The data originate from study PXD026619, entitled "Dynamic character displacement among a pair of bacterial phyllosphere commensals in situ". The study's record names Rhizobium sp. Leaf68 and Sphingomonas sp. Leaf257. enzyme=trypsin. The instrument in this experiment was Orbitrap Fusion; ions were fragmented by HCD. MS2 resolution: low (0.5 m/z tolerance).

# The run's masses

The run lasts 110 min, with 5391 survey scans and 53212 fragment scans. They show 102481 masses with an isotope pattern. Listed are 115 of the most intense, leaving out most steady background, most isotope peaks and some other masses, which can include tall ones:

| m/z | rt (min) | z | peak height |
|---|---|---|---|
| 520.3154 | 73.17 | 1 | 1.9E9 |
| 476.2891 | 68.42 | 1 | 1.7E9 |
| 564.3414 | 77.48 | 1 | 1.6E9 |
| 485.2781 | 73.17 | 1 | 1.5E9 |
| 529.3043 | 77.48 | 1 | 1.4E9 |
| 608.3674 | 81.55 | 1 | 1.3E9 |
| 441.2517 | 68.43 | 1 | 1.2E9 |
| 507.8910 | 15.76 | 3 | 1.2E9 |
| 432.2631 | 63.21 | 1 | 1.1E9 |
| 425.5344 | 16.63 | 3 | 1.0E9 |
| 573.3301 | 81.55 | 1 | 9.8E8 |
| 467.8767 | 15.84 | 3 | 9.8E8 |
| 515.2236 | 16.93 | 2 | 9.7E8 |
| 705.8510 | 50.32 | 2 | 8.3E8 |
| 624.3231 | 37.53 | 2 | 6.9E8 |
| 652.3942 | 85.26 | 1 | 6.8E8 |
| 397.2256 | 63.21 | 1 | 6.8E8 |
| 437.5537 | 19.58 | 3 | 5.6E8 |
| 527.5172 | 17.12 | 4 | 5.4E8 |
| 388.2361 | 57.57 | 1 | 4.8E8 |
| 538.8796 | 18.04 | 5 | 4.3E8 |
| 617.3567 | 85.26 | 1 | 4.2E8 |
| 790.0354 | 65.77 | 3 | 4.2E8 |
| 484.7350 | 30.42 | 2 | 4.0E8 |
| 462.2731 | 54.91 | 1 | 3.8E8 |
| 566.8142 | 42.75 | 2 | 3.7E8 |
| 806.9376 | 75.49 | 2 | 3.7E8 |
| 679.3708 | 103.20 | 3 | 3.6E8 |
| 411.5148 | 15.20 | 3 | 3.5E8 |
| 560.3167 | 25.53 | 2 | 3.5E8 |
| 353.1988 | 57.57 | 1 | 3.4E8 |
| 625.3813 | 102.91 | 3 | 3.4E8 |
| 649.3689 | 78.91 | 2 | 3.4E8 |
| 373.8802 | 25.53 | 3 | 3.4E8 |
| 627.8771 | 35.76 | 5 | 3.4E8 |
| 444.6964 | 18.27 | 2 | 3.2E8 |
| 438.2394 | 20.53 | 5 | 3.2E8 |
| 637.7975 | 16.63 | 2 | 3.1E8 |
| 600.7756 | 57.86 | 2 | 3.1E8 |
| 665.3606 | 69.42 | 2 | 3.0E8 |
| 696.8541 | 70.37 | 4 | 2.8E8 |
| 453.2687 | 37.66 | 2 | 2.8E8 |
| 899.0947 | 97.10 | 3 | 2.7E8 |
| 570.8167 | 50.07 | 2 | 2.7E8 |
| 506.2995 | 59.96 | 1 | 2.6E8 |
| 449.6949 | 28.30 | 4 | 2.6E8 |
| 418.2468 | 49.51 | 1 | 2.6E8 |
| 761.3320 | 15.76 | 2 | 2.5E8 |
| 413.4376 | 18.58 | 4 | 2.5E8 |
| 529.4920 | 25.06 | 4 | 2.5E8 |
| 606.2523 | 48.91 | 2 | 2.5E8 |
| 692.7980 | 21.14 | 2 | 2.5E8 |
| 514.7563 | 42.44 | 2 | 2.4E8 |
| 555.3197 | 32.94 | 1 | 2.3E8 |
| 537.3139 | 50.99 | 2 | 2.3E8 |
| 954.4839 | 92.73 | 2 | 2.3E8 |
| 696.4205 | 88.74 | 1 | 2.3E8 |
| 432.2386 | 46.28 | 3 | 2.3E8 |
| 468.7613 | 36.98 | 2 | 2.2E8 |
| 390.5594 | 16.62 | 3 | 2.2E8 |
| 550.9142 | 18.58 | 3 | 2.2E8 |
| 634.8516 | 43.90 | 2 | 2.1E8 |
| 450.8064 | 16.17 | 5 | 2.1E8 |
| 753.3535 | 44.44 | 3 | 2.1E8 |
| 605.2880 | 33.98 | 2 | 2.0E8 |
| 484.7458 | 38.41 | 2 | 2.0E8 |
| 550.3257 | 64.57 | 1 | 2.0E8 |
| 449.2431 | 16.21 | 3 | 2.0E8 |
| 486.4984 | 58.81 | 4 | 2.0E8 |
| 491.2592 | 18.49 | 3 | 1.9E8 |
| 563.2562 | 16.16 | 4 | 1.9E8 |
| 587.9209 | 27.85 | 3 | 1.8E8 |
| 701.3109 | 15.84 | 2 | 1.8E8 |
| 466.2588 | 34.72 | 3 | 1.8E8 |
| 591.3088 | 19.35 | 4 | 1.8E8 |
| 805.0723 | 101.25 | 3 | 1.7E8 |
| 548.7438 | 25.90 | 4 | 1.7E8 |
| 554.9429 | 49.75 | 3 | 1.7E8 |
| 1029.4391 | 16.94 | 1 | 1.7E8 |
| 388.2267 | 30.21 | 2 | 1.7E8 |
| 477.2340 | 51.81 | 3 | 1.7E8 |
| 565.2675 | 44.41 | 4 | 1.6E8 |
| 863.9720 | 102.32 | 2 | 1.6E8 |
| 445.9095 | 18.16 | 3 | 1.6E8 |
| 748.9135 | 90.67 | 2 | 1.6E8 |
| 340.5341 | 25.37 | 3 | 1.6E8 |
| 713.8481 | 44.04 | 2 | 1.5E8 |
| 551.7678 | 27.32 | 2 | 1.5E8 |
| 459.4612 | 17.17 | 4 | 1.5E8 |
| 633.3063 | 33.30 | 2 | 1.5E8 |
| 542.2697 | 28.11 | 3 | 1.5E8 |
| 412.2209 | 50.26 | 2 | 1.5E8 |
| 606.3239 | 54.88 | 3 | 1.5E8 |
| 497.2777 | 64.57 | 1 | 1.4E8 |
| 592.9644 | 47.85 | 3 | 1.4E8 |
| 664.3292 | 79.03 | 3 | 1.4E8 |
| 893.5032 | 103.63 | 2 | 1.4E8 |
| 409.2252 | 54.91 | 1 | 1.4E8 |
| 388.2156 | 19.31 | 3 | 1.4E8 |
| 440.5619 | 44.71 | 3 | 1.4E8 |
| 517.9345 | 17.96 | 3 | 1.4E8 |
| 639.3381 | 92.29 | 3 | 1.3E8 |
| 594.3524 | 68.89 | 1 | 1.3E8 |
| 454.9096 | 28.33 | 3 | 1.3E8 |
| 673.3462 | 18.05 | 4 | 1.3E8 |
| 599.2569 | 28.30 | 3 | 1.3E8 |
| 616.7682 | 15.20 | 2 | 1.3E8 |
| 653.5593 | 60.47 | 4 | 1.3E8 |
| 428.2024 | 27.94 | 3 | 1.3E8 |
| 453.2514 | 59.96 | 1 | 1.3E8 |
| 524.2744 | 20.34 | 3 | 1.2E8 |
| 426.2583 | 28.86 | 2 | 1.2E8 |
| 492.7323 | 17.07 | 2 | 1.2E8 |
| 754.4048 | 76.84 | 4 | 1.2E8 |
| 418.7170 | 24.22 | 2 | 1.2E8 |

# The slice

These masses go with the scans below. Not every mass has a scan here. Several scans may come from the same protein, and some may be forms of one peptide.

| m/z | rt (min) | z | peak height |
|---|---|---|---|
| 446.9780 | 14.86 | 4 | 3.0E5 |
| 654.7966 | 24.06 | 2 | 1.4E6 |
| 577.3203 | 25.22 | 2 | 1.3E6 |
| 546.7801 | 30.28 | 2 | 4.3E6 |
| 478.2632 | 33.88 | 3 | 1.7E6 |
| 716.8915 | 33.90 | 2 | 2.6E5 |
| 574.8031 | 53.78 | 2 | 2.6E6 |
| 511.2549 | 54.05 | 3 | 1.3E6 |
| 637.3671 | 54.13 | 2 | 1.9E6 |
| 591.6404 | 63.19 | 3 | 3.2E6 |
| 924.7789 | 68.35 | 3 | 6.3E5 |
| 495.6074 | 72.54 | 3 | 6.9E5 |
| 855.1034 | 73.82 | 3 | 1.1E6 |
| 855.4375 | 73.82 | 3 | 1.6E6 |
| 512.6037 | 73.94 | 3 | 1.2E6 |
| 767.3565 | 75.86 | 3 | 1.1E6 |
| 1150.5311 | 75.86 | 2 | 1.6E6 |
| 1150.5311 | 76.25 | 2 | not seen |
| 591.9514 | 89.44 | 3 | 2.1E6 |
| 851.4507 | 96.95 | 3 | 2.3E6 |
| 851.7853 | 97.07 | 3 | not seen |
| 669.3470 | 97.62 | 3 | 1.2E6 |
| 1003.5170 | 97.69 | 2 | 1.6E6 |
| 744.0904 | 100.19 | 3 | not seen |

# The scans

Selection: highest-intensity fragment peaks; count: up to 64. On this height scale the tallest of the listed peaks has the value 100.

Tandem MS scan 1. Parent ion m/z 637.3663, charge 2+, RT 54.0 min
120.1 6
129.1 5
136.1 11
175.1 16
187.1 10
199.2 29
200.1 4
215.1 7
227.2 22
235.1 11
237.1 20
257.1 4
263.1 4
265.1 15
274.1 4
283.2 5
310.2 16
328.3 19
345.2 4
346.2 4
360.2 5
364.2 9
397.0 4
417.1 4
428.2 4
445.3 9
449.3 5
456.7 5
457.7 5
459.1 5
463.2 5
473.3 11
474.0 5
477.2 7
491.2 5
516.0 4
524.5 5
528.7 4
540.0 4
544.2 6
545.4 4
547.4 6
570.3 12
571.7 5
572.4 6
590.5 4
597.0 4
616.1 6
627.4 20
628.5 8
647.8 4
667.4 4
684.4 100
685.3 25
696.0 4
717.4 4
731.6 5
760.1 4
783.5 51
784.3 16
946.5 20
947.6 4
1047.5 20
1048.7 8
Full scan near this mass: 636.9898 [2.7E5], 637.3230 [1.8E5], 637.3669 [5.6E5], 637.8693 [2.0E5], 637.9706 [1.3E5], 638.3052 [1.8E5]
Fragment ions: [(136.1, "imm. Y"), (175.1, "y1"), (199.2, "a2"), (227.2, "b2"), (257.1, "y2-NH3"), (274.1, "y2"), (310.2, "b3-H2O"), (328.3, "b3"), (345.2, "y3"), (463.2, "a4"), (473.3, "y4 or b4-H2O"), (491.2, "b4"), (570.3, "y5"), (572.4, "b5-H2O"), (590.5, "b5"), (627.4, "y6"), (667.4, "y7-NH3"), (684.4, "y7"), (685.3, "y7 isotope"), (783.5, "y8"), (784.3, "y8 isotope"), (946.5, "y9"), (947.6, "y9 isotope"), (1047.5, "y10"), (1048.7, "y10 isotope")]
Proposed peptide: LLTYVGGPQAVR
Match confidence: 99%
Alternatives: none

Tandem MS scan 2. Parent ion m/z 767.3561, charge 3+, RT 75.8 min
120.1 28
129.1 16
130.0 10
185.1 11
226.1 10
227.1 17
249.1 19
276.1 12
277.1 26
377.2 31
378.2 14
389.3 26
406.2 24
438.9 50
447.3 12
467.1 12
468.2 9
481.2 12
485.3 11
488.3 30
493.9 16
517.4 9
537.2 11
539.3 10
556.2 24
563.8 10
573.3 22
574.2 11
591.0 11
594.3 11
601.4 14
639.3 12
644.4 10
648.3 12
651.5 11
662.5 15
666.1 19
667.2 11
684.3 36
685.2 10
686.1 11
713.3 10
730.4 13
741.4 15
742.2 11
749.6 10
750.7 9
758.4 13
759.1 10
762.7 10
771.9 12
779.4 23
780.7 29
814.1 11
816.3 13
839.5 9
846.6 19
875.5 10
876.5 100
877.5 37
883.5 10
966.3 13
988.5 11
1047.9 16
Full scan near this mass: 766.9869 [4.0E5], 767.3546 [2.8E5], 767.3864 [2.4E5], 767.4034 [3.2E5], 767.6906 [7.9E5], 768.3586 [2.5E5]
Fragment ions: [(120.1, "imm. F"), (249.1, "a2"), (276.1, "y2"), (277.1, "b2"), (389.3, "y3"), (406.2, "b3"), (438.9, "y8^2"), (488.3, "y4"), (537.2, "b4"), (556.2, "b10^2"), (594.3, "b5"), (639.3, "y12^2"), (651.5, "y5"), (741.4, "b6"), (779.4, "y7"), (780.7, "y15^2"), (876.5, "y8"), (877.5, "y8 isotope")]
Proposed peptide: FEEMGFPEGSNAQPGAYVIEK
Match confidence: 99%
Alternatives: none

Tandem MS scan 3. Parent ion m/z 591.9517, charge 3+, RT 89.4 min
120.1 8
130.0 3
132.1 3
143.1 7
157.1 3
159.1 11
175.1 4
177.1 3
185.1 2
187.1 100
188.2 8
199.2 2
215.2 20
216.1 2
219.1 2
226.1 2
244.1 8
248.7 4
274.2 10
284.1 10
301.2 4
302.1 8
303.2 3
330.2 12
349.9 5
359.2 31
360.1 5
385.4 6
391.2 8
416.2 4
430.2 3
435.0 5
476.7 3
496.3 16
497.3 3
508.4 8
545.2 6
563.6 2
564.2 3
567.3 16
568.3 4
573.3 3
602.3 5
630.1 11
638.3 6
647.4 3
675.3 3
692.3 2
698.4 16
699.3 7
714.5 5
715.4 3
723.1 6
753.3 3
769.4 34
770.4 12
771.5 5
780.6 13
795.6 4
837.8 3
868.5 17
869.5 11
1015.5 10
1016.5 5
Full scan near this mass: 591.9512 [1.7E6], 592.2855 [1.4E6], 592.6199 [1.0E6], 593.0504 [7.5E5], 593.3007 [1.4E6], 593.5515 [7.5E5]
Fragment ions: [(120.1, "imm. F"), (157.1, "y1-H2O"), (159.1, "imm. W"), (175.1, "y1"), (187.1, "a2"), (215.2, "b2"), (244.1, "y2-H2O"), (248.7, "y4^2"), (284.1, "y5^2 or y8-H2O^3"), (302.1, "a3"), (330.2, "b3"), (359.2, "y3"), (360.1, "y3 isotope"), (385.4, "y7^2"), (496.3, "y4"), (497.3, "y4 isotope"), (508.4, "y9^2"), (567.3, "y5"), (568.3, "y5 isotope"), (602.3, "a5"), (630.1, "y11^2"), (698.4, "y6"), (769.4, "y7"), (770.4, "y7 isotope"), (780.6, "y13^2"), (868.5, "y8"), (869.5, "y8 isotope"), (1015.5, "y9"), (1016.5, "y9 isotope")]
Proposed peptide: TLDWNEFVAMAHPSR
Match confidence: 99%
Alternatives: none

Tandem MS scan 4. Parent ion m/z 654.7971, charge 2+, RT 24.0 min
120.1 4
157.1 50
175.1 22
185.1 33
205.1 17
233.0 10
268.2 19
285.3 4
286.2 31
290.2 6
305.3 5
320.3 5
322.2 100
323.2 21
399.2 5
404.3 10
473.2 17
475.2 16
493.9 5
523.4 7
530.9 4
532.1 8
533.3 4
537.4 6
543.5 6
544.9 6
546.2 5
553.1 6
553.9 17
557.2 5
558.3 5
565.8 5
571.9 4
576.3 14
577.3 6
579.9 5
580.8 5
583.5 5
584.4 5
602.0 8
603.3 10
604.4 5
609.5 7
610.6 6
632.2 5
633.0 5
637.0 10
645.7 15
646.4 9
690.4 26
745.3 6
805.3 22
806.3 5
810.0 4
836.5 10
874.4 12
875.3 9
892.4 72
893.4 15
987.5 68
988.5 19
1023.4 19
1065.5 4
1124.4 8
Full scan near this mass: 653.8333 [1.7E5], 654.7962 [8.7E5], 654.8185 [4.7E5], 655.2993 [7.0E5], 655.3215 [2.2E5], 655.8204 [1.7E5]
Fragment ions: [(157.1, "a2"), (175.1, "y1"), (185.1, "b2"), (268.2, "b3-H2O"), (286.2, "b3"), (290.2, "y2"), (399.2, "b4-H2O"), (404.3, "y3"), (475.2, "y4"), (553.9, "y10-H2O^2"), (558.3, "y5-H2O"), (576.3, "y5"), (577.3, "y5 isotope"), (645.7, "p-H2O^2"), (690.4, "y6"), (805.3, "y7"), (806.3, "y7 isotope"), (874.4, "y8-H2O"), (892.4, "y8"), (893.4, "y8 isotope"), (1023.4, "y9"), (1124.4, "y10")]
Proposed peptide: ALTMSDNTANDR
Match confidence: 99%
Alternatives: none

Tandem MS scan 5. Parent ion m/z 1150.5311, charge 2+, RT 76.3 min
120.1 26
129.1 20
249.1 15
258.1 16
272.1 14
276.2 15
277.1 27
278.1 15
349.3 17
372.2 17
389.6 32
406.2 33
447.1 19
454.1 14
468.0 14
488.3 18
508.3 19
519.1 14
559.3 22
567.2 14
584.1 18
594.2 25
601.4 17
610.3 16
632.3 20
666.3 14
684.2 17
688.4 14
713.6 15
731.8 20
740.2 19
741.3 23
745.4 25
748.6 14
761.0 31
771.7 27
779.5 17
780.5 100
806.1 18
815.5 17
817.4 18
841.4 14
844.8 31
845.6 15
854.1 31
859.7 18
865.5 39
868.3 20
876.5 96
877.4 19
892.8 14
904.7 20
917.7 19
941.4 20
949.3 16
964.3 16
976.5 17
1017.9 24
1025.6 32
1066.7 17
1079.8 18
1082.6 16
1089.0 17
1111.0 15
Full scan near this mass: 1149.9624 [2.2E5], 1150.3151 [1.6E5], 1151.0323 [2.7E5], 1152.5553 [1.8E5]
The same neutral mass as scan 2, in a different charge state and at about the same time. Recurring here: that scan's b3, b5, b6, y2, y4, y7, y8 and y15^2.
Fragment ions: [(129.1, "y1-H2O"), (249.1, "a2"), (276.2, "y2"), (277.1, "b2"), (406.2, "b3"), (488.3, "y4"), (594.2, "b5"), (731.8, "y14^2"), (741.3, "b6"), (779.5, "y7"), (780.5, "y15^2"), (854.1, "y16^2"), (876.5, "y8"), (877.4, "y8 isotope")]
Proposed peptide: FEEMGFPEGSNAQPGAYVIEK
Match confidence: 99%
Alternatives: none

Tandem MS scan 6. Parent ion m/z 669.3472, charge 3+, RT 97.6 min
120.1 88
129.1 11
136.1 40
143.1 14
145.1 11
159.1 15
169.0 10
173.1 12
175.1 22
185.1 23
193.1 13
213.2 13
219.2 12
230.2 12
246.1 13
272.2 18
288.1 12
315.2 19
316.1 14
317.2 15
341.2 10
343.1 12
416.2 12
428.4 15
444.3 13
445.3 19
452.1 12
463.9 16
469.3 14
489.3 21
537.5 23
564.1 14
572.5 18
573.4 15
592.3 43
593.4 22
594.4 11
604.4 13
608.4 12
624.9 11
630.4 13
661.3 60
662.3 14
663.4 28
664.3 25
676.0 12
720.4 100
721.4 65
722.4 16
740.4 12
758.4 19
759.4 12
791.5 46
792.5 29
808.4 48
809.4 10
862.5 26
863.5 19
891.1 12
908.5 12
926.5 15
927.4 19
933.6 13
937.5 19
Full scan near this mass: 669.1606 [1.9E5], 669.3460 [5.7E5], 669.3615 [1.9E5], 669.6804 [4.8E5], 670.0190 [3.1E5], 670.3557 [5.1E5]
Fragment ions: [(120.1, "imm. F"), (145.1, "a2"), (159.1, "imm. W"), (173.1, "b2"), (175.1, "y1"), (230.2, "b3"), (246.1, "y2"), (315.2, "a4"), (317.2, "y3"), (343.1, "b4"), (416.2, "a5"), (444.3, "b5"), (445.3, "y4"), (537.5, "b10^2"), (592.3, "y5"), (608.4, "b12^2"), (624.9, "y13^2"), (630.4, "b6"), (663.4, "y6"), (720.4, "y7"), (740.4, "b7-H2O"), (758.4, "b7"), (791.5, "y8"), (792.5, "y8 isotope"), (862.5, "y9"), (863.5, "y9 isotope"), (908.5, "b9-H2O or y18-H2O^2"), (926.5, "b9"), (933.6, "y10")]
Proposed peptide: TAGLTWQPAFAAAGAFQAAR
Match confidence: 99%
Alternatives: none

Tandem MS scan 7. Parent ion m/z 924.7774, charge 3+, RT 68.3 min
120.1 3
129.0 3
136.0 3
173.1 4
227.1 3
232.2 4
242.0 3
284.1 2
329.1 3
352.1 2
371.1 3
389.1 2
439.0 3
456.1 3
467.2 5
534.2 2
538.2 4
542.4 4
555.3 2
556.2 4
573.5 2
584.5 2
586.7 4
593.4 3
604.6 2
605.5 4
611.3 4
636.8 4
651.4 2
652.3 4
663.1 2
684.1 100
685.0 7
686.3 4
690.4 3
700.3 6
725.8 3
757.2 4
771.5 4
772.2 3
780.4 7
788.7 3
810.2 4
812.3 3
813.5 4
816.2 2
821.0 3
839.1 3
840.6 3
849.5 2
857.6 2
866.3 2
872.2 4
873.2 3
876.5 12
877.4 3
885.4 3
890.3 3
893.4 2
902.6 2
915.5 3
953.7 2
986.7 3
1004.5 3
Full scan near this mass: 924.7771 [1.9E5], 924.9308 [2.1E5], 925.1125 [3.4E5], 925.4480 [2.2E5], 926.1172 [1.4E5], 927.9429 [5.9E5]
Compared with scan 2, the neutral mass is about 472.26 Da heavier. Shared peaks include scan 2's y3, y5, y8 and y15^2.
Fragment ions: [(120.1, "imm. F"), (136.0, "imm. Y"), (173.1, "a2"), (329.1, "b4"), (389.1, "y3"), (651.4, "y5"), (780.4, "y15^2"), (876.5, "y8"), (877.4, "y8 isotope"), (1004.5, "y9")]
Proposed peptide: SLGAKFEEM[Oxidation]GFPEGSNAQPGAYVIEK
Match confidence: 90%
Alternatives: none

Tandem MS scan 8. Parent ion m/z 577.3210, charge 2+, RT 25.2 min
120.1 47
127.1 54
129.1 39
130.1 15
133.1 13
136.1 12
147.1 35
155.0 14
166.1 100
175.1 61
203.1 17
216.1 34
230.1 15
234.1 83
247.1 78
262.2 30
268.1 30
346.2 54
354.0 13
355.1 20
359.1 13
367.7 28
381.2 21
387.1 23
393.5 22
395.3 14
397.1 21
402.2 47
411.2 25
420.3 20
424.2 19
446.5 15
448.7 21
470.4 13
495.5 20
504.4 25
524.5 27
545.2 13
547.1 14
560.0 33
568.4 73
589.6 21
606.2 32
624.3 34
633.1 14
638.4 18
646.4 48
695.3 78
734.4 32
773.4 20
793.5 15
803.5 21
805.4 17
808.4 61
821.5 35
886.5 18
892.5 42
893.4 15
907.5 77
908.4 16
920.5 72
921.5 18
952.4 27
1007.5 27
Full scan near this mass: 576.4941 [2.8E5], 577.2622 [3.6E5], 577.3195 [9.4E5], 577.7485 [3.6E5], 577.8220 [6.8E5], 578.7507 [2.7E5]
Fragment ions: [(129.1, "y1-H2O"), (147.1, "y1"), (234.1, "y2"), (268.1, "b2"), (381.2, "b3"), (411.2, "b7^2"), (420.3, "y4"), (504.4, "b9^2"), (568.4, "p-H2O^2"), (606.2, "b5"), (734.4, "b6"), (773.4, "y7"), (803.5, "b7-H2O"), (821.5, "b7"), (886.5, "y8"), (920.5, "b8"), (921.5, "b8 isotope"), (1007.5, "b9")]
Proposed peptide: [Gln->pyro-Glu]-QRLPQQSVSK
Match confidence: 90%
Alternatives: none

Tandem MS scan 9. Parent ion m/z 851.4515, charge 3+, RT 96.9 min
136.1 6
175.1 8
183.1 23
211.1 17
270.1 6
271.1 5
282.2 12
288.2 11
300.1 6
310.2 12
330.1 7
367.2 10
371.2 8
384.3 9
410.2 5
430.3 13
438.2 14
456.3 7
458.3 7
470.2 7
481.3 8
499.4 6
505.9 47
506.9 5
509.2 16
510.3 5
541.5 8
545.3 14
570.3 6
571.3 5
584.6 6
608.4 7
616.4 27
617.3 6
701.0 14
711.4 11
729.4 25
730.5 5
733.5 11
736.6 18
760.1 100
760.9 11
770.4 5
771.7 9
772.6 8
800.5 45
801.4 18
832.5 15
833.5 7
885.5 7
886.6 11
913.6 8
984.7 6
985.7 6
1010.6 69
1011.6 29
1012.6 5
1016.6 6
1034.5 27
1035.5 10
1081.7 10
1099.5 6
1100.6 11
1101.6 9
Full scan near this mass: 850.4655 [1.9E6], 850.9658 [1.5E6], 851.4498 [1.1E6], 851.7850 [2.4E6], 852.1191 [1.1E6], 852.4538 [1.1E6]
Fragment ions: [(136.1, "imm. Y"), (175.1, "y1"), (183.1, "b2-NH3"), (367.2, "b7^2 or b4-NH3"), (384.3, "b4"), (430.3, "y4"), (481.3, "b5-H2O"), (499.4, "b5"), (505.9, "y10^2"), (541.5, "y11^2"), (545.3, "y5"), (570.3, "b6"), (616.4, "y6"), (617.3, "y6 isotope"), (701.0, "b14^2"), (711.4, "y15^2 or y7-H2O"), (729.4, "y7"), (730.5, "y7 isotope"), (733.5, "b7"), (736.6, "b15^2"), (760.1, "y16^2"), (800.5, "y8"), (801.4, "y8 isotope"), (832.5, "b8"), (833.5, "b8 isotope"), (913.6, "y9"), (1010.6, "y10"), (1011.6, "y10 isotope"), (1016.6, "b10-H2O"), (1034.5, "b10"), (1035.5, "b10 isotope"), (1081.7, "y11")]
Proposed peptide: KAALDAYVSDPPDGAAPIAIADALAR
Match confidence: 99%
Alternatives: none

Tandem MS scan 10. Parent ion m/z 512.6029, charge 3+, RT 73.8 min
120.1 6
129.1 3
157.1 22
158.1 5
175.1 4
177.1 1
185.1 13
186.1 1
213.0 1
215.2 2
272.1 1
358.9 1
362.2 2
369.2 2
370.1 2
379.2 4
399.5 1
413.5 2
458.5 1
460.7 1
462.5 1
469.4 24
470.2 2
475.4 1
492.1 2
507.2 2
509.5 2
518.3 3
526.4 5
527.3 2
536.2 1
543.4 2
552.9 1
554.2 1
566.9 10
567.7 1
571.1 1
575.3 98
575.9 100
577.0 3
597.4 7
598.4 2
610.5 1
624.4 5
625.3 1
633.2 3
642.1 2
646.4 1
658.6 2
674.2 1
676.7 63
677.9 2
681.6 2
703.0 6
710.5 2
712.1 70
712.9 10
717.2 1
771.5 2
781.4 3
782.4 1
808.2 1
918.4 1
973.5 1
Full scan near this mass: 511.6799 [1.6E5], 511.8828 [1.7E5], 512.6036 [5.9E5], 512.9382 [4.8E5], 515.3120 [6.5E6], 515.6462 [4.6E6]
Fragment ions: [(120.1, "imm. F"), (157.1, "a2 or y1-H2O"), (175.1, "y1"), (185.1, "b2"), (215.2, "y2-NH3"), (362.2, "y3-NH3"), (379.2, "y3"), (469.4, "y8^2"), (526.4, "y4"), (527.3, "y4 isotope"), (575.3, "y10^2"), (597.4, "y5"), (598.4, "y5 isotope"), (676.7, "y12^2"), (703.0, "y13-H2O^2"), (712.1, "y13^2"), (781.4, "y7"), (782.4, "y7 isotope")]
Proposed peptide: IASDPDRALAFFGR
Match confidence: 99%
Alternatives: none

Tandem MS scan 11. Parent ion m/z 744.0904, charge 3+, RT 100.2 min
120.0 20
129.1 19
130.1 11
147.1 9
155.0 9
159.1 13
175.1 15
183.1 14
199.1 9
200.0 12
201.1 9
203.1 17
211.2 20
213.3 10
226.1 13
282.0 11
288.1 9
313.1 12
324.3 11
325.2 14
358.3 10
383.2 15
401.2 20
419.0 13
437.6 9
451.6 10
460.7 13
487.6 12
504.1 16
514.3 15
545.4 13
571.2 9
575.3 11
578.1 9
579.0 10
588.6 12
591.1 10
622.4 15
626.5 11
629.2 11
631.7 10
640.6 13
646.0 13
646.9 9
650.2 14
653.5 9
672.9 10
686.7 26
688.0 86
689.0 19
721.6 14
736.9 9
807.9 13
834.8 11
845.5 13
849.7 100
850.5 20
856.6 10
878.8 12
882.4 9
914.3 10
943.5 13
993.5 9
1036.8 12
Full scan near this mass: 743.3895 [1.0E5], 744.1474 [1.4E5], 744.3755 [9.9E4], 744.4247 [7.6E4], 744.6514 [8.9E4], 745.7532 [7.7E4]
Fragment ions: none
Proposed peptide: none found

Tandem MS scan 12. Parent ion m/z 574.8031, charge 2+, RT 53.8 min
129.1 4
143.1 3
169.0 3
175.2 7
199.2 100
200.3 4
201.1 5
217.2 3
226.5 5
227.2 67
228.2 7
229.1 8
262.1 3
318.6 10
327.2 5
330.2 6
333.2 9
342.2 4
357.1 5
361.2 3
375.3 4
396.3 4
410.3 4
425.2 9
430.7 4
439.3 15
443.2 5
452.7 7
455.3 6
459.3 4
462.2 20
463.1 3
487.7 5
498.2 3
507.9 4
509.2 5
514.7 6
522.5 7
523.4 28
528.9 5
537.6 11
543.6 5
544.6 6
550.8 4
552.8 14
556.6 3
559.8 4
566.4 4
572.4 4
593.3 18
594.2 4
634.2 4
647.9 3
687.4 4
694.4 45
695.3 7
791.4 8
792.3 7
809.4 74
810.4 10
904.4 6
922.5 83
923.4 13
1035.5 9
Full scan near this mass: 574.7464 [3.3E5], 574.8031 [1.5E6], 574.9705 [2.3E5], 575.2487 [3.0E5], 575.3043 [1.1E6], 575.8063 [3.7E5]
Fragment ions: [(175.2, "y1"), (199.2, "a2"), (227.2, "b2"), (262.1, "y2"), (333.2, "y3"), (455.3, "b4"), (462.2, "y4"), (463.1, "y4 isotope"), (593.3, "y5"), (594.2, "y5 isotope"), (687.4, "b6"), (694.4, "y6"), (695.3, "y6 isotope"), (791.4, "y7-H2O"), (809.4, "y7"), (810.4, "y7 isotope"), (904.4, "y8-H2O"), (922.5, "y8"), (923.4, "y8 isotope"), (1035.5, "y9")]
Proposed peptide: ILIDTMEASR
Match confidence: 99%
Alternatives: none

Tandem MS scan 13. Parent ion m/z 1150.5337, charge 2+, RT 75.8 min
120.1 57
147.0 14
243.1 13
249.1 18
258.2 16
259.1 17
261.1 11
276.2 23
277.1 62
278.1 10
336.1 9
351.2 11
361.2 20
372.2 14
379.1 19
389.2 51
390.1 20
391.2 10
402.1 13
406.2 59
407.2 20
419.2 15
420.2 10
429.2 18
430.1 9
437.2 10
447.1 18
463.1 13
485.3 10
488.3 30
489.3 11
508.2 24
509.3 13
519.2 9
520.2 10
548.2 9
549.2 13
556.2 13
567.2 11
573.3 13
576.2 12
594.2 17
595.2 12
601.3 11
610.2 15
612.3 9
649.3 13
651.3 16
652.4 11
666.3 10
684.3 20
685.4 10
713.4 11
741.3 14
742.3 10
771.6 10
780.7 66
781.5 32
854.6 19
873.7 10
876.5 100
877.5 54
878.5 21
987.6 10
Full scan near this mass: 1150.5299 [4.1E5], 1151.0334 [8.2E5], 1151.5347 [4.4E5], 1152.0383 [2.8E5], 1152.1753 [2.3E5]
The same precursor as scan 5 and at about the same time. Recurring here: that scan's b2, b3, b5, b6, y2, y4, y8 and y15^2.
Fragment ions: [(147.0, "y1"), (249.1, "a2"), (258.2, "y2-H2O"), (259.1, "b2-H2O or y2-NH3"), (276.2, "y2"), (277.1, "b2"), (372.2, "y3-NH3"), (389.2, "y3"), (406.2, "b3"), (407.2, "b3 isotope"), (488.3, "y4"), (489.3, "y4 isotope"), (519.2, "b4-H2O"), (576.2, "b5-H2O"), (594.2, "b5"), (651.3, "y5"), (713.4, "a6"), (741.3, "b6"), (780.7, "y15^2"), (876.5, "y8"), (877.5, "y8 isotope")]
Proposed peptide: FEEMGFPEGSNAQPGAYVIEK
Match confidence: 99%
Alternatives: none

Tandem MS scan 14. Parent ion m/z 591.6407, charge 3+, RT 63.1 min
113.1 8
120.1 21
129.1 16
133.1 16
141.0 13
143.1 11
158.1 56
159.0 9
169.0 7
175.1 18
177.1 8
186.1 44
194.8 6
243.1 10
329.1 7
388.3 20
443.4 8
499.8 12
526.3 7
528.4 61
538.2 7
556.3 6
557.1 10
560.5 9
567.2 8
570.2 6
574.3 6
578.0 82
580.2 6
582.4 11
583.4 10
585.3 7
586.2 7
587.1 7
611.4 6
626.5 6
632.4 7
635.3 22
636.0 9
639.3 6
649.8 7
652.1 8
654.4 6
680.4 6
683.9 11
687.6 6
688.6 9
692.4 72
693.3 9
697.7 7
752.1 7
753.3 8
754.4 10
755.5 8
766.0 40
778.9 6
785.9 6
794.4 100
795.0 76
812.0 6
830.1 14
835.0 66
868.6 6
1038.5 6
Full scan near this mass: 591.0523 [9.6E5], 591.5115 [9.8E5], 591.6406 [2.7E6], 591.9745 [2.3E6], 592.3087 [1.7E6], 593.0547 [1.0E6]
Fragment ions: [(120.1, "imm. F"), (158.1, "a2"), (169.0, "b2-NH3"), (175.1, "y1"), (186.1, "b2"), (194.8, "y3^2"), (243.1, "b3"), (388.3, "y3 or b8^2"), (443.4, "y8^2"), (499.8, "y9^2"), (528.4, "y10^2"), (578.0, "y11^2"), (582.4, "y5-H2O"), (635.3, "y12^2"), (636.0, "b13^2"), (654.4, "y6-NH3"), (692.4, "y13^2"), (754.4, "y7-H2O"), (766.0, "y14^2"), (794.4, "y15^2"), (830.1, "y16^2")]
Proposed peptide: NAGFNDVGLLTAPDGRR
Match confidence: 99%
Alternatives: none

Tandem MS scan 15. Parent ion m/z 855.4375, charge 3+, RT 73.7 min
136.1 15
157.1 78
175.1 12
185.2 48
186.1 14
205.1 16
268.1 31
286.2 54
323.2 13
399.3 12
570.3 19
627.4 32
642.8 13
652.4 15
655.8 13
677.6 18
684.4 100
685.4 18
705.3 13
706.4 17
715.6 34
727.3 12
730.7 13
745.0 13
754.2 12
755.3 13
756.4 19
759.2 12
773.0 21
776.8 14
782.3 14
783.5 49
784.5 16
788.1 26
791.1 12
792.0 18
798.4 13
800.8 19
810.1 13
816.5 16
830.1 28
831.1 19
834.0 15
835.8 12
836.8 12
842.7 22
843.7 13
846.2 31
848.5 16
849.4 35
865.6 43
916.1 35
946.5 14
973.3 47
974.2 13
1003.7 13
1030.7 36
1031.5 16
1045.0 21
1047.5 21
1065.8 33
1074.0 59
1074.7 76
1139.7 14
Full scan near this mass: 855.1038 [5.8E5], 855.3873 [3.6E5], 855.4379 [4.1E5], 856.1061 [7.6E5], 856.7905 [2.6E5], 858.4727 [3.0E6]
Fragment ions: [(136.1, "imm. Y"), (157.1, "a2 or y1-H2O"), (175.1, "y1"), (185.2, "b2"), (268.1, "b3-H2O"), (286.2, "b3"), (399.3, "b4-H2O"), (570.3, "y5"), (627.4, "y6"), (684.4, "y7"), (685.4, "y7 isotope"), (715.6, "y13^2"), (759.2, "b14^2"), (773.0, "y14^2"), (783.5, "y8"), (784.5, "y8 isotope"), (830.1, "y15^2"), (849.4, "p-H2O^3"), (865.6, "y16^2"), (916.1, "y17^2"), (946.5, "y9"), (973.3, "y18^2"), (1030.7, "y19^2"), (1047.5, "y10"), (1074.0, "y20^2"), (1139.7, "y21^2")]
Proposed peptide: ALTMSDNTANDRLLTYVGGPQAVR picked at isotope +1
Match confidence: 99%
Alternatives: none

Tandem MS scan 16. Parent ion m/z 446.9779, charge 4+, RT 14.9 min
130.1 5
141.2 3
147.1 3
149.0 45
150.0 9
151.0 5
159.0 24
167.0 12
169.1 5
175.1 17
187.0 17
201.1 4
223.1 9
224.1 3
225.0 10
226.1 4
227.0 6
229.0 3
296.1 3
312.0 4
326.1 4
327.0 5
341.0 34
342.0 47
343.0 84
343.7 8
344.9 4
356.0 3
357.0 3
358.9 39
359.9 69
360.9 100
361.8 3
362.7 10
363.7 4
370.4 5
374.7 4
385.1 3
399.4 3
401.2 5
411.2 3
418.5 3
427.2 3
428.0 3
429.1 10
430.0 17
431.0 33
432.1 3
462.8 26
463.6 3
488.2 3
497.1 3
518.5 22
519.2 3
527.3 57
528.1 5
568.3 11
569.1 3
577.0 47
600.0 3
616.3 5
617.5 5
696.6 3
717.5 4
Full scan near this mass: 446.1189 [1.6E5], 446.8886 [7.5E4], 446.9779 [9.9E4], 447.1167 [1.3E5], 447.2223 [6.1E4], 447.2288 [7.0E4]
Fragment ions: none
Proposed peptide: no peptide assigned

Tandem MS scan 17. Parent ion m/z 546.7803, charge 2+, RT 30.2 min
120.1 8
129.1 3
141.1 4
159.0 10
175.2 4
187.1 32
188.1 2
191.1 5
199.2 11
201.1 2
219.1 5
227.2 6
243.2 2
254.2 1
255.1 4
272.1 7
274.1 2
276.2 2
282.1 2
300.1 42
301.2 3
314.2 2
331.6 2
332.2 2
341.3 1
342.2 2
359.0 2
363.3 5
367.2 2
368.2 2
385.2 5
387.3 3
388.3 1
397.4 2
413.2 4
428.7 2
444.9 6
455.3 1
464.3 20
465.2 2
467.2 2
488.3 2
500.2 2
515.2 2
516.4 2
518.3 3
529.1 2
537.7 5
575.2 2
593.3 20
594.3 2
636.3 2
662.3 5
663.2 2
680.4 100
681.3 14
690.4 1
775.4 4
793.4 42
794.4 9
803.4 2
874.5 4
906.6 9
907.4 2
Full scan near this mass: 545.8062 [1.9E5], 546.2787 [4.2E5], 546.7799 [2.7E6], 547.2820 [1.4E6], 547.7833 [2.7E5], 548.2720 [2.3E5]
Fragment ions: [(159.0, "a2"), (175.2, "y1"), (187.1, "b2"), (272.1, "a3"), (300.1, "b3"), (363.3, "y3"), (385.2, "a4"), (397.4, "y7^2"), (413.2, "b4"), (464.3, "y4"), (465.2, "y4 isotope"), (500.2, "b5"), (518.3, "y9^2"), (593.3, "y5"), (594.3, "y5 isotope"), (662.3, "y6-H2O"), (663.2, "y6-H2O isotope"), (680.4, "y6"), (681.3, "y6 isotope"), (775.4, "y7-H2O"), (793.4, "y7"), (794.4, "y7 isotope"), (906.6, "y8"), (907.4, "y8 isotope")]
Proposed peptide: GELLSETSTR
Match confidence: 99%
Alternatives: none

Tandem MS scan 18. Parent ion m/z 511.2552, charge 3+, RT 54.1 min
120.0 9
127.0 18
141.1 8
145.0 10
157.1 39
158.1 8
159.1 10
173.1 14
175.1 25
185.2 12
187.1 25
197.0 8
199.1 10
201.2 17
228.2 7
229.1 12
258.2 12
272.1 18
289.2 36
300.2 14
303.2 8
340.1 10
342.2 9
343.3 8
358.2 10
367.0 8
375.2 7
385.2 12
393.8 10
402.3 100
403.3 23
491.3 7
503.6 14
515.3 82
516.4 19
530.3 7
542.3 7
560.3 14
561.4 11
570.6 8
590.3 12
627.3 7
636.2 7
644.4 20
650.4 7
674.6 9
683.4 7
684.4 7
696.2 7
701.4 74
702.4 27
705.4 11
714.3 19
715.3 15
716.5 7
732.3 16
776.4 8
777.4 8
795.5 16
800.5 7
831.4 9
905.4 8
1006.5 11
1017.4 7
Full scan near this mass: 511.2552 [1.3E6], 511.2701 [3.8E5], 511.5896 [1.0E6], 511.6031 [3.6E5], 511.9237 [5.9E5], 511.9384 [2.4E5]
Fragment ions: [(145.0, "a2 or y2^2"), (157.1, "y1-H2O"), (173.1, "b2"), (175.1, "y1"), (258.2, "y4^2"), (289.2, "y2"), (375.2, "b4-H2O"), (385.2, "y3-NH3"), (402.3, "y3"), (403.3, "y3 isotope"), (515.3, "y4"), (516.4, "y4 isotope"), (530.3, "b5"), (570.6, "y10^2"), (627.3, "y5-NH3"), (644.4, "y5"), (683.4, "y6-H2O"), (701.4, "y6"), (702.4, "y6 isotope"), (714.3, "b7-H2O"), (732.3, "b7"), (800.5, "y7"), (831.4, "b8"), (1017.4, "b10")]
Proposed peptide: GDGYHTTVGELLNR
Match confidence: 99%
Alternatives: none

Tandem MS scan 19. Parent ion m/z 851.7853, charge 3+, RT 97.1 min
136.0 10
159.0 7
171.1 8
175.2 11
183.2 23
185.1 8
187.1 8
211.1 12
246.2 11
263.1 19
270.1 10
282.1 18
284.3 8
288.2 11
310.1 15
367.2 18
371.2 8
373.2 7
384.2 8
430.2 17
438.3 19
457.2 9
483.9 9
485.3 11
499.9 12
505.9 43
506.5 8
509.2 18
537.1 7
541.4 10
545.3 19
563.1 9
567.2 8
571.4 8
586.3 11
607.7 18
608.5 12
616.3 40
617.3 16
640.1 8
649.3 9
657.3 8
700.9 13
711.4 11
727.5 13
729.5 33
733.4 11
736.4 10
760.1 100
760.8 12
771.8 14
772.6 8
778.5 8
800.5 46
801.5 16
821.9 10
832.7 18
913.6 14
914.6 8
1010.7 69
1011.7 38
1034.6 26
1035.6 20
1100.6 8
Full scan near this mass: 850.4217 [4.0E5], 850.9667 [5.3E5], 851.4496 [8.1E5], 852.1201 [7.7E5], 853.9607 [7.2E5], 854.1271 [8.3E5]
Fragment ions: [(136.0, "imm. Y"), (175.2, "y1"), (183.2, "b2-NH3"), (246.2, "y2"), (367.2, "b7^2 or b4-NH3"), (384.2, "b4"), (430.2, "y4"), (505.9, "y10^2"), (541.4, "y11^2"), (545.3, "y5"), (616.3, "y6"), (617.3, "y6 isotope"), (700.9, "b14^2"), (711.4, "y15^2 or y7-H2O"), (727.5, "b15-H2O^2"), (729.5, "y7"), (733.4, "b7"), (736.4, "b15^2"), (760.1, "y16^2"), (771.8, "b16^2"), (800.5, "y8"), (801.5, "y8 isotope"), (913.6, "y9"), (914.6, "y9 isotope"), (1010.7, "y10"), (1011.7, "y10 isotope"), (1034.6, "b10"), (1035.6, "b10 isotope")]
Proposed peptide: KAALDAYVSDPPDGAAPIAIADALAR picked at isotope +1
Match confidence: 99%
Alternatives: none

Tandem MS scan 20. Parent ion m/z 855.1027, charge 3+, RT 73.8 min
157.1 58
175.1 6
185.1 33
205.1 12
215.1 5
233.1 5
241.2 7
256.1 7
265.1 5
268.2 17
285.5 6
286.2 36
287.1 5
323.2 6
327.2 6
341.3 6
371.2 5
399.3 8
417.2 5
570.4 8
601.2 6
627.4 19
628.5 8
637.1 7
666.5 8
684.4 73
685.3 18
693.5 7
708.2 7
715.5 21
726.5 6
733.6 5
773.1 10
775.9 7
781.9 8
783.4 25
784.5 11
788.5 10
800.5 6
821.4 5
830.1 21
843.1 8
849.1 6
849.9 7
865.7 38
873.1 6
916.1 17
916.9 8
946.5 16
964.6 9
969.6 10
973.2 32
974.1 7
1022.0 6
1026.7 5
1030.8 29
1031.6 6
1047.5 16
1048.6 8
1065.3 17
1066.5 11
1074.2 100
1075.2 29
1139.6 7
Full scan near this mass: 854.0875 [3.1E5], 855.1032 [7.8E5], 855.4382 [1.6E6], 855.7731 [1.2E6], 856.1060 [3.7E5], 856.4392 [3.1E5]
Relative to scan 4, the neutral mass is about 1254.71 Da heavier. Recurring here: scan 4's b2, b3 and y1.
Fragment ions: [(157.1, "a2 or y1-H2O"), (175.1, "y1"), (185.1, "b2"), (256.1, "y2-H2O"), (268.2, "b3-H2O"), (286.2, "b3"), (327.2, "y3-H2O"), (399.3, "b4-H2O"), (417.2, "b4"), (570.4, "y5"), (601.2, "b6-H2O"), (627.4, "y6"), (628.5, "y6 isotope"), (684.4, "y7"), (685.3, "y7 isotope"), (715.5, "y13^2"), (773.1, "y14^2"), (783.4, "y8"), (784.5, "y8 isotope"), (800.5, "b15-H2O^2"), (830.1, "y15^2"), (865.7, "y16^2"), (916.1, "y17^2"), (946.5, "y9"), (973.2, "y18^2"), (1030.8, "y19^2"), (1047.5, "y10"), (1048.6, "y10 isotope"), (1074.2, "y20^2"), (1139.6, "y21^2")]
Proposed peptide: ALTMSDNTANDRLLTYVGGPQAVR
Match confidence: 99%
Alternatives: none

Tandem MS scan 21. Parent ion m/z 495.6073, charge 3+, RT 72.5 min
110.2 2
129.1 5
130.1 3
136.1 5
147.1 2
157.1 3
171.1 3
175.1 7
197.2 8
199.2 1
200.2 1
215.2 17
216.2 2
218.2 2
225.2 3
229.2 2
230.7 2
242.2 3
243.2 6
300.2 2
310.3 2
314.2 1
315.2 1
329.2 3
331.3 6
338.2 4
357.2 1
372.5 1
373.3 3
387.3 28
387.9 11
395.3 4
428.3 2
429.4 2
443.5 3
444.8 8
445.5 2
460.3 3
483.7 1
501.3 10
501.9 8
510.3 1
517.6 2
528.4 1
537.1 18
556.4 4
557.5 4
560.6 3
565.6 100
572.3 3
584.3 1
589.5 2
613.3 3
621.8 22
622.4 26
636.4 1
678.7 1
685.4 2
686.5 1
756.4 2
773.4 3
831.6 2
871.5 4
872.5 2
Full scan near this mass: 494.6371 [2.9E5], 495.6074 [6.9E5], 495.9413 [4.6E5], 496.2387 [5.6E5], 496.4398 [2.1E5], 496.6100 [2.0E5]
Fragment ions: [(175.1, "y1"), (215.2, "a2"), (225.2, "b2-H2O"), (243.2, "b2"), (331.3, "y2"), (338.2, "b3-H2O"), (387.3, "y6^2"), (395.3, "b4-H2O"), (444.8, "y7^2"), (460.3, "y3"), (501.3, "y8^2"), (537.1, "y9^2"), (565.6, "y10^2"), (572.3, "y4-NH3"), (621.8, "y11^2"), (685.4, "y5-NH3"), (686.5, "y5-NH3 isotope"), (773.4, "y6")]
Proposed peptide: ELLGAIDAIEERR
Match confidence: 99%
Alternatives: none

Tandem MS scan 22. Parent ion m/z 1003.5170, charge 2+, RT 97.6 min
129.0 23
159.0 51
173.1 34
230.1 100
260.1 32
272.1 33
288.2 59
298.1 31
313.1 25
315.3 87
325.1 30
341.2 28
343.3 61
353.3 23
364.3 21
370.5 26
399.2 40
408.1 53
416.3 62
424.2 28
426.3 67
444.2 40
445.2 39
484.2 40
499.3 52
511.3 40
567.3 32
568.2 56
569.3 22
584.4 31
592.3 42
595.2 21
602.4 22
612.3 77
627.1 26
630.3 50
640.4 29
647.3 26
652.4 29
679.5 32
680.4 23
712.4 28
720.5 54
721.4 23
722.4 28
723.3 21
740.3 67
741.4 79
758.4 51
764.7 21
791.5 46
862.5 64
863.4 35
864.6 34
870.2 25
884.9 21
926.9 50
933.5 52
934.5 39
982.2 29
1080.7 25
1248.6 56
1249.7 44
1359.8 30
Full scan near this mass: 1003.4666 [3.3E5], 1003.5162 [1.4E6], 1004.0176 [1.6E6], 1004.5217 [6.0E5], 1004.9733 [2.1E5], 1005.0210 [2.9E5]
Same neutral mass as scan 6, in a different charge state and at about the same time. Shared peaks include scan 6's b5, b6, b7, y5, y7, y8, y9 and y10.
Fragment ions: [(159.0, "imm. W"), (173.1, "b2"), (230.1, "b3"), (315.3, "a4"), (325.1, "b4-H2O"), (343.3, "b4"), (416.3, "a5"), (426.3, "b5-H2O"), (444.2, "b5"), (592.3, "y5"), (602.4, "a6"), (612.3, "b6-H2O"), (630.3, "b6"), (720.5, "y7"), (721.4, "y7 isotope"), (740.3, "b7-H2O"), (741.4, "b7-NH3"), (758.4, "b7"), (791.5, "y8"), (862.5, "y9"), (863.4, "y9 isotope"), (933.5, "y10"), (934.5, "y10 isotope"), (1080.7, "y11"), (1248.6, "y13"), (1249.7, "y13 isotope")]
Proposed peptide: TAGLTWQPAFAAAGAFQAAR
Match confidence: 99%
Alternatives: none

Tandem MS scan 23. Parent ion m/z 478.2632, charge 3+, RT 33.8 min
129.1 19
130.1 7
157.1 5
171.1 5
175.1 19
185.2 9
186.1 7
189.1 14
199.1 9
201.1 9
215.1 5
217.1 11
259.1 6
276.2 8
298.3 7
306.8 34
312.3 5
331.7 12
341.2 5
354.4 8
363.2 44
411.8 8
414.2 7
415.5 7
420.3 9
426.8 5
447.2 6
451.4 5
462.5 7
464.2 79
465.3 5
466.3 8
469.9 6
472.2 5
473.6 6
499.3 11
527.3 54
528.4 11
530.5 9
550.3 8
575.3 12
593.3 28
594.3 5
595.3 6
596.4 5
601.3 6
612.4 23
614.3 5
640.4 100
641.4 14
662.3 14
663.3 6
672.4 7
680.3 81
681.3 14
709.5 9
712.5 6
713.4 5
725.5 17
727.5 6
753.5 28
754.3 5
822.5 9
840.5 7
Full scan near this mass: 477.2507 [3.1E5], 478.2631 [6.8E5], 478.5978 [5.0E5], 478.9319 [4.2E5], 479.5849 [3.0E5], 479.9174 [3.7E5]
Against scan 17, the neutral mass is about 340.22 Da heavier. Shared peaks include scan 17's y1, y3, y4, y5 and y6. Shifted by that mass: that scan's b2 to 527.3 (b5 here), b3 to 640.4 (b6 here), b4 to 753.5 (b7 here), b5 to 840.5 (b8 here).
Fragment ions: [(171.1, "b3^2"), (175.1, "y1"), (185.2, "b2"), (259.1, "y2-NH3"), (276.2, "y2"), (331.7, "y6-H2O^2"), (341.2, "b3"), (363.2, "y3"), (447.2, "y4-NH3"), (464.2, "y4"), (465.3, "y4 isotope"), (499.3, "a5"), (527.3, "b5"), (528.4, "b5 isotope"), (575.3, "y5-H2O"), (593.3, "y5"), (594.3, "y5 isotope"), (640.4, "b6"), (641.4, "b6 isotope"), (662.3, "y6-H2O"), (680.3, "y6"), (681.3, "y6 isotope"), (753.5, "b7"), (754.3, "b7 isotope"), (822.5, "b8-H2O"), (840.5, "b8")]
Proposed peptide: LARGELLSETSTR
Match confidence: 99%
Alternatives: none

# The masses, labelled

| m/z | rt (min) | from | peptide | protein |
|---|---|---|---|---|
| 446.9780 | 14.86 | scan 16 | unknown | - |
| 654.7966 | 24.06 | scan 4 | ALTMSDNTANDR | beta-lactamase (A0ABU5LUZ7) |
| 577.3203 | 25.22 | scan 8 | [Gln->pyro-Glu]-QRLPQQSVSK | beta-lactamase (A0ABU5LUZ7) |
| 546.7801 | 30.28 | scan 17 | GELLSETSTR | beta-lactamase (A0ABU5LUZ7) |
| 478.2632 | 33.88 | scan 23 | LARGELLSETSTR | beta-lactamase (A0ABU5LUZ7) |
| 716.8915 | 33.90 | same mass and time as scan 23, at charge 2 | LARGELLSETSTR | beta-lactamase (A0ABU5LUZ7) |
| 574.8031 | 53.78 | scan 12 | ILIDTMEASR | beta-lactamase (A0ABU5LUZ7) (or a close relative) |
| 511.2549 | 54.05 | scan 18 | GDGYHTTVGELLNR | beta-lactamase (A0ABU5LUZ7) |
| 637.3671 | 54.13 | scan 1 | LLTYVGGPQAVR | beta-lactamase (A0ABU5LUZ7) |
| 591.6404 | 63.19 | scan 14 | NAGFNDVGLLTAPDGRR | beta-lactamase (A0ABU5LUZ7) |
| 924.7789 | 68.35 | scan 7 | SLGAKFEEM[Oxidation]GFPEGSNAQPGAYVIEK | ferredoxin--NADP(+) reductase (A0A7Y7QWQ4) |
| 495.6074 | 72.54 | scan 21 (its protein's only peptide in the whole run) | ELLGAIDAIEERR | Response regulator (A0ABU5LKY4) (rests on one peptide) |
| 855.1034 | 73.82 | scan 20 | ALTMSDNTANDRLLTYVGGPQAVR | beta-lactamase (A0ABU5LUZ7) |
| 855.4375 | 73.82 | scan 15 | ALTMSDNTANDRLLTYVGGPQAVR picked at isotope +1 | beta-lactamase (A0ABU5LUZ7) |
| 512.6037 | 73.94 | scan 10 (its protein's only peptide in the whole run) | IASDPDRALAFFGR | VOC family protein (A0A7Y7UTA9) (rests on one peptide) |
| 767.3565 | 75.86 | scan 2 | FEEMGFPEGSNAQPGAYVIEK | ferredoxin--NADP(+) reductase (A0A7Y7QWQ4) |
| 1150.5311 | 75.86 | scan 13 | FEEMGFPEGSNAQPGAYVIEK | ferredoxin--NADP(+) reductase (A0A7Y7QWQ4) |
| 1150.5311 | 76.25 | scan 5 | FEEMGFPEGSNAQPGAYVIEK | ferredoxin--NADP(+) reductase (A0A7Y7QWQ4) |
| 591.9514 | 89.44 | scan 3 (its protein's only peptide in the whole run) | TLDWNEFVAMAHPSR | cyoA (rests on one peptide) |
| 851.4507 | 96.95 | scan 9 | KAALDAYVSDPPDGAAPIAIADALAR | beta-lactamase (A0ABU5LUZ7) |
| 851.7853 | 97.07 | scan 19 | KAALDAYVSDPPDGAAPIAIADALAR picked at isotope +1 | beta-lactamase (A0ABU5LUZ7) |
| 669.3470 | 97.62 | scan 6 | TAGLTWQPAFAAAGAFQAAR | a variant or close relative of beta-lactamase (A0ABU5LUZ7) |
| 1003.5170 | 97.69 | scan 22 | TAGLTWQPAFAAAGAFQAAR | a variant or close relative of beta-lactamase (A0ABU5LUZ7) |
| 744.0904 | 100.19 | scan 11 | unknown | - |

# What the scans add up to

- Scans 1, 4, 6, 8, 9, 12, 14, 15, 17, 18, 19, 20, 22 and 23: 11 peptides of beta-lactamase (N4G62_17105, A0ABU5LUZ7, Sphingomonas sanguinis) or of its close relatives.
- Scans 2, 5, 7 and 13: 2 peptides of ferredoxin--NADP(+) reductase (HKX05_00145, A0A7Y7QWQ4, Sphingomonas sanguinis). These scans cover residues 241-266 of its 270 residues.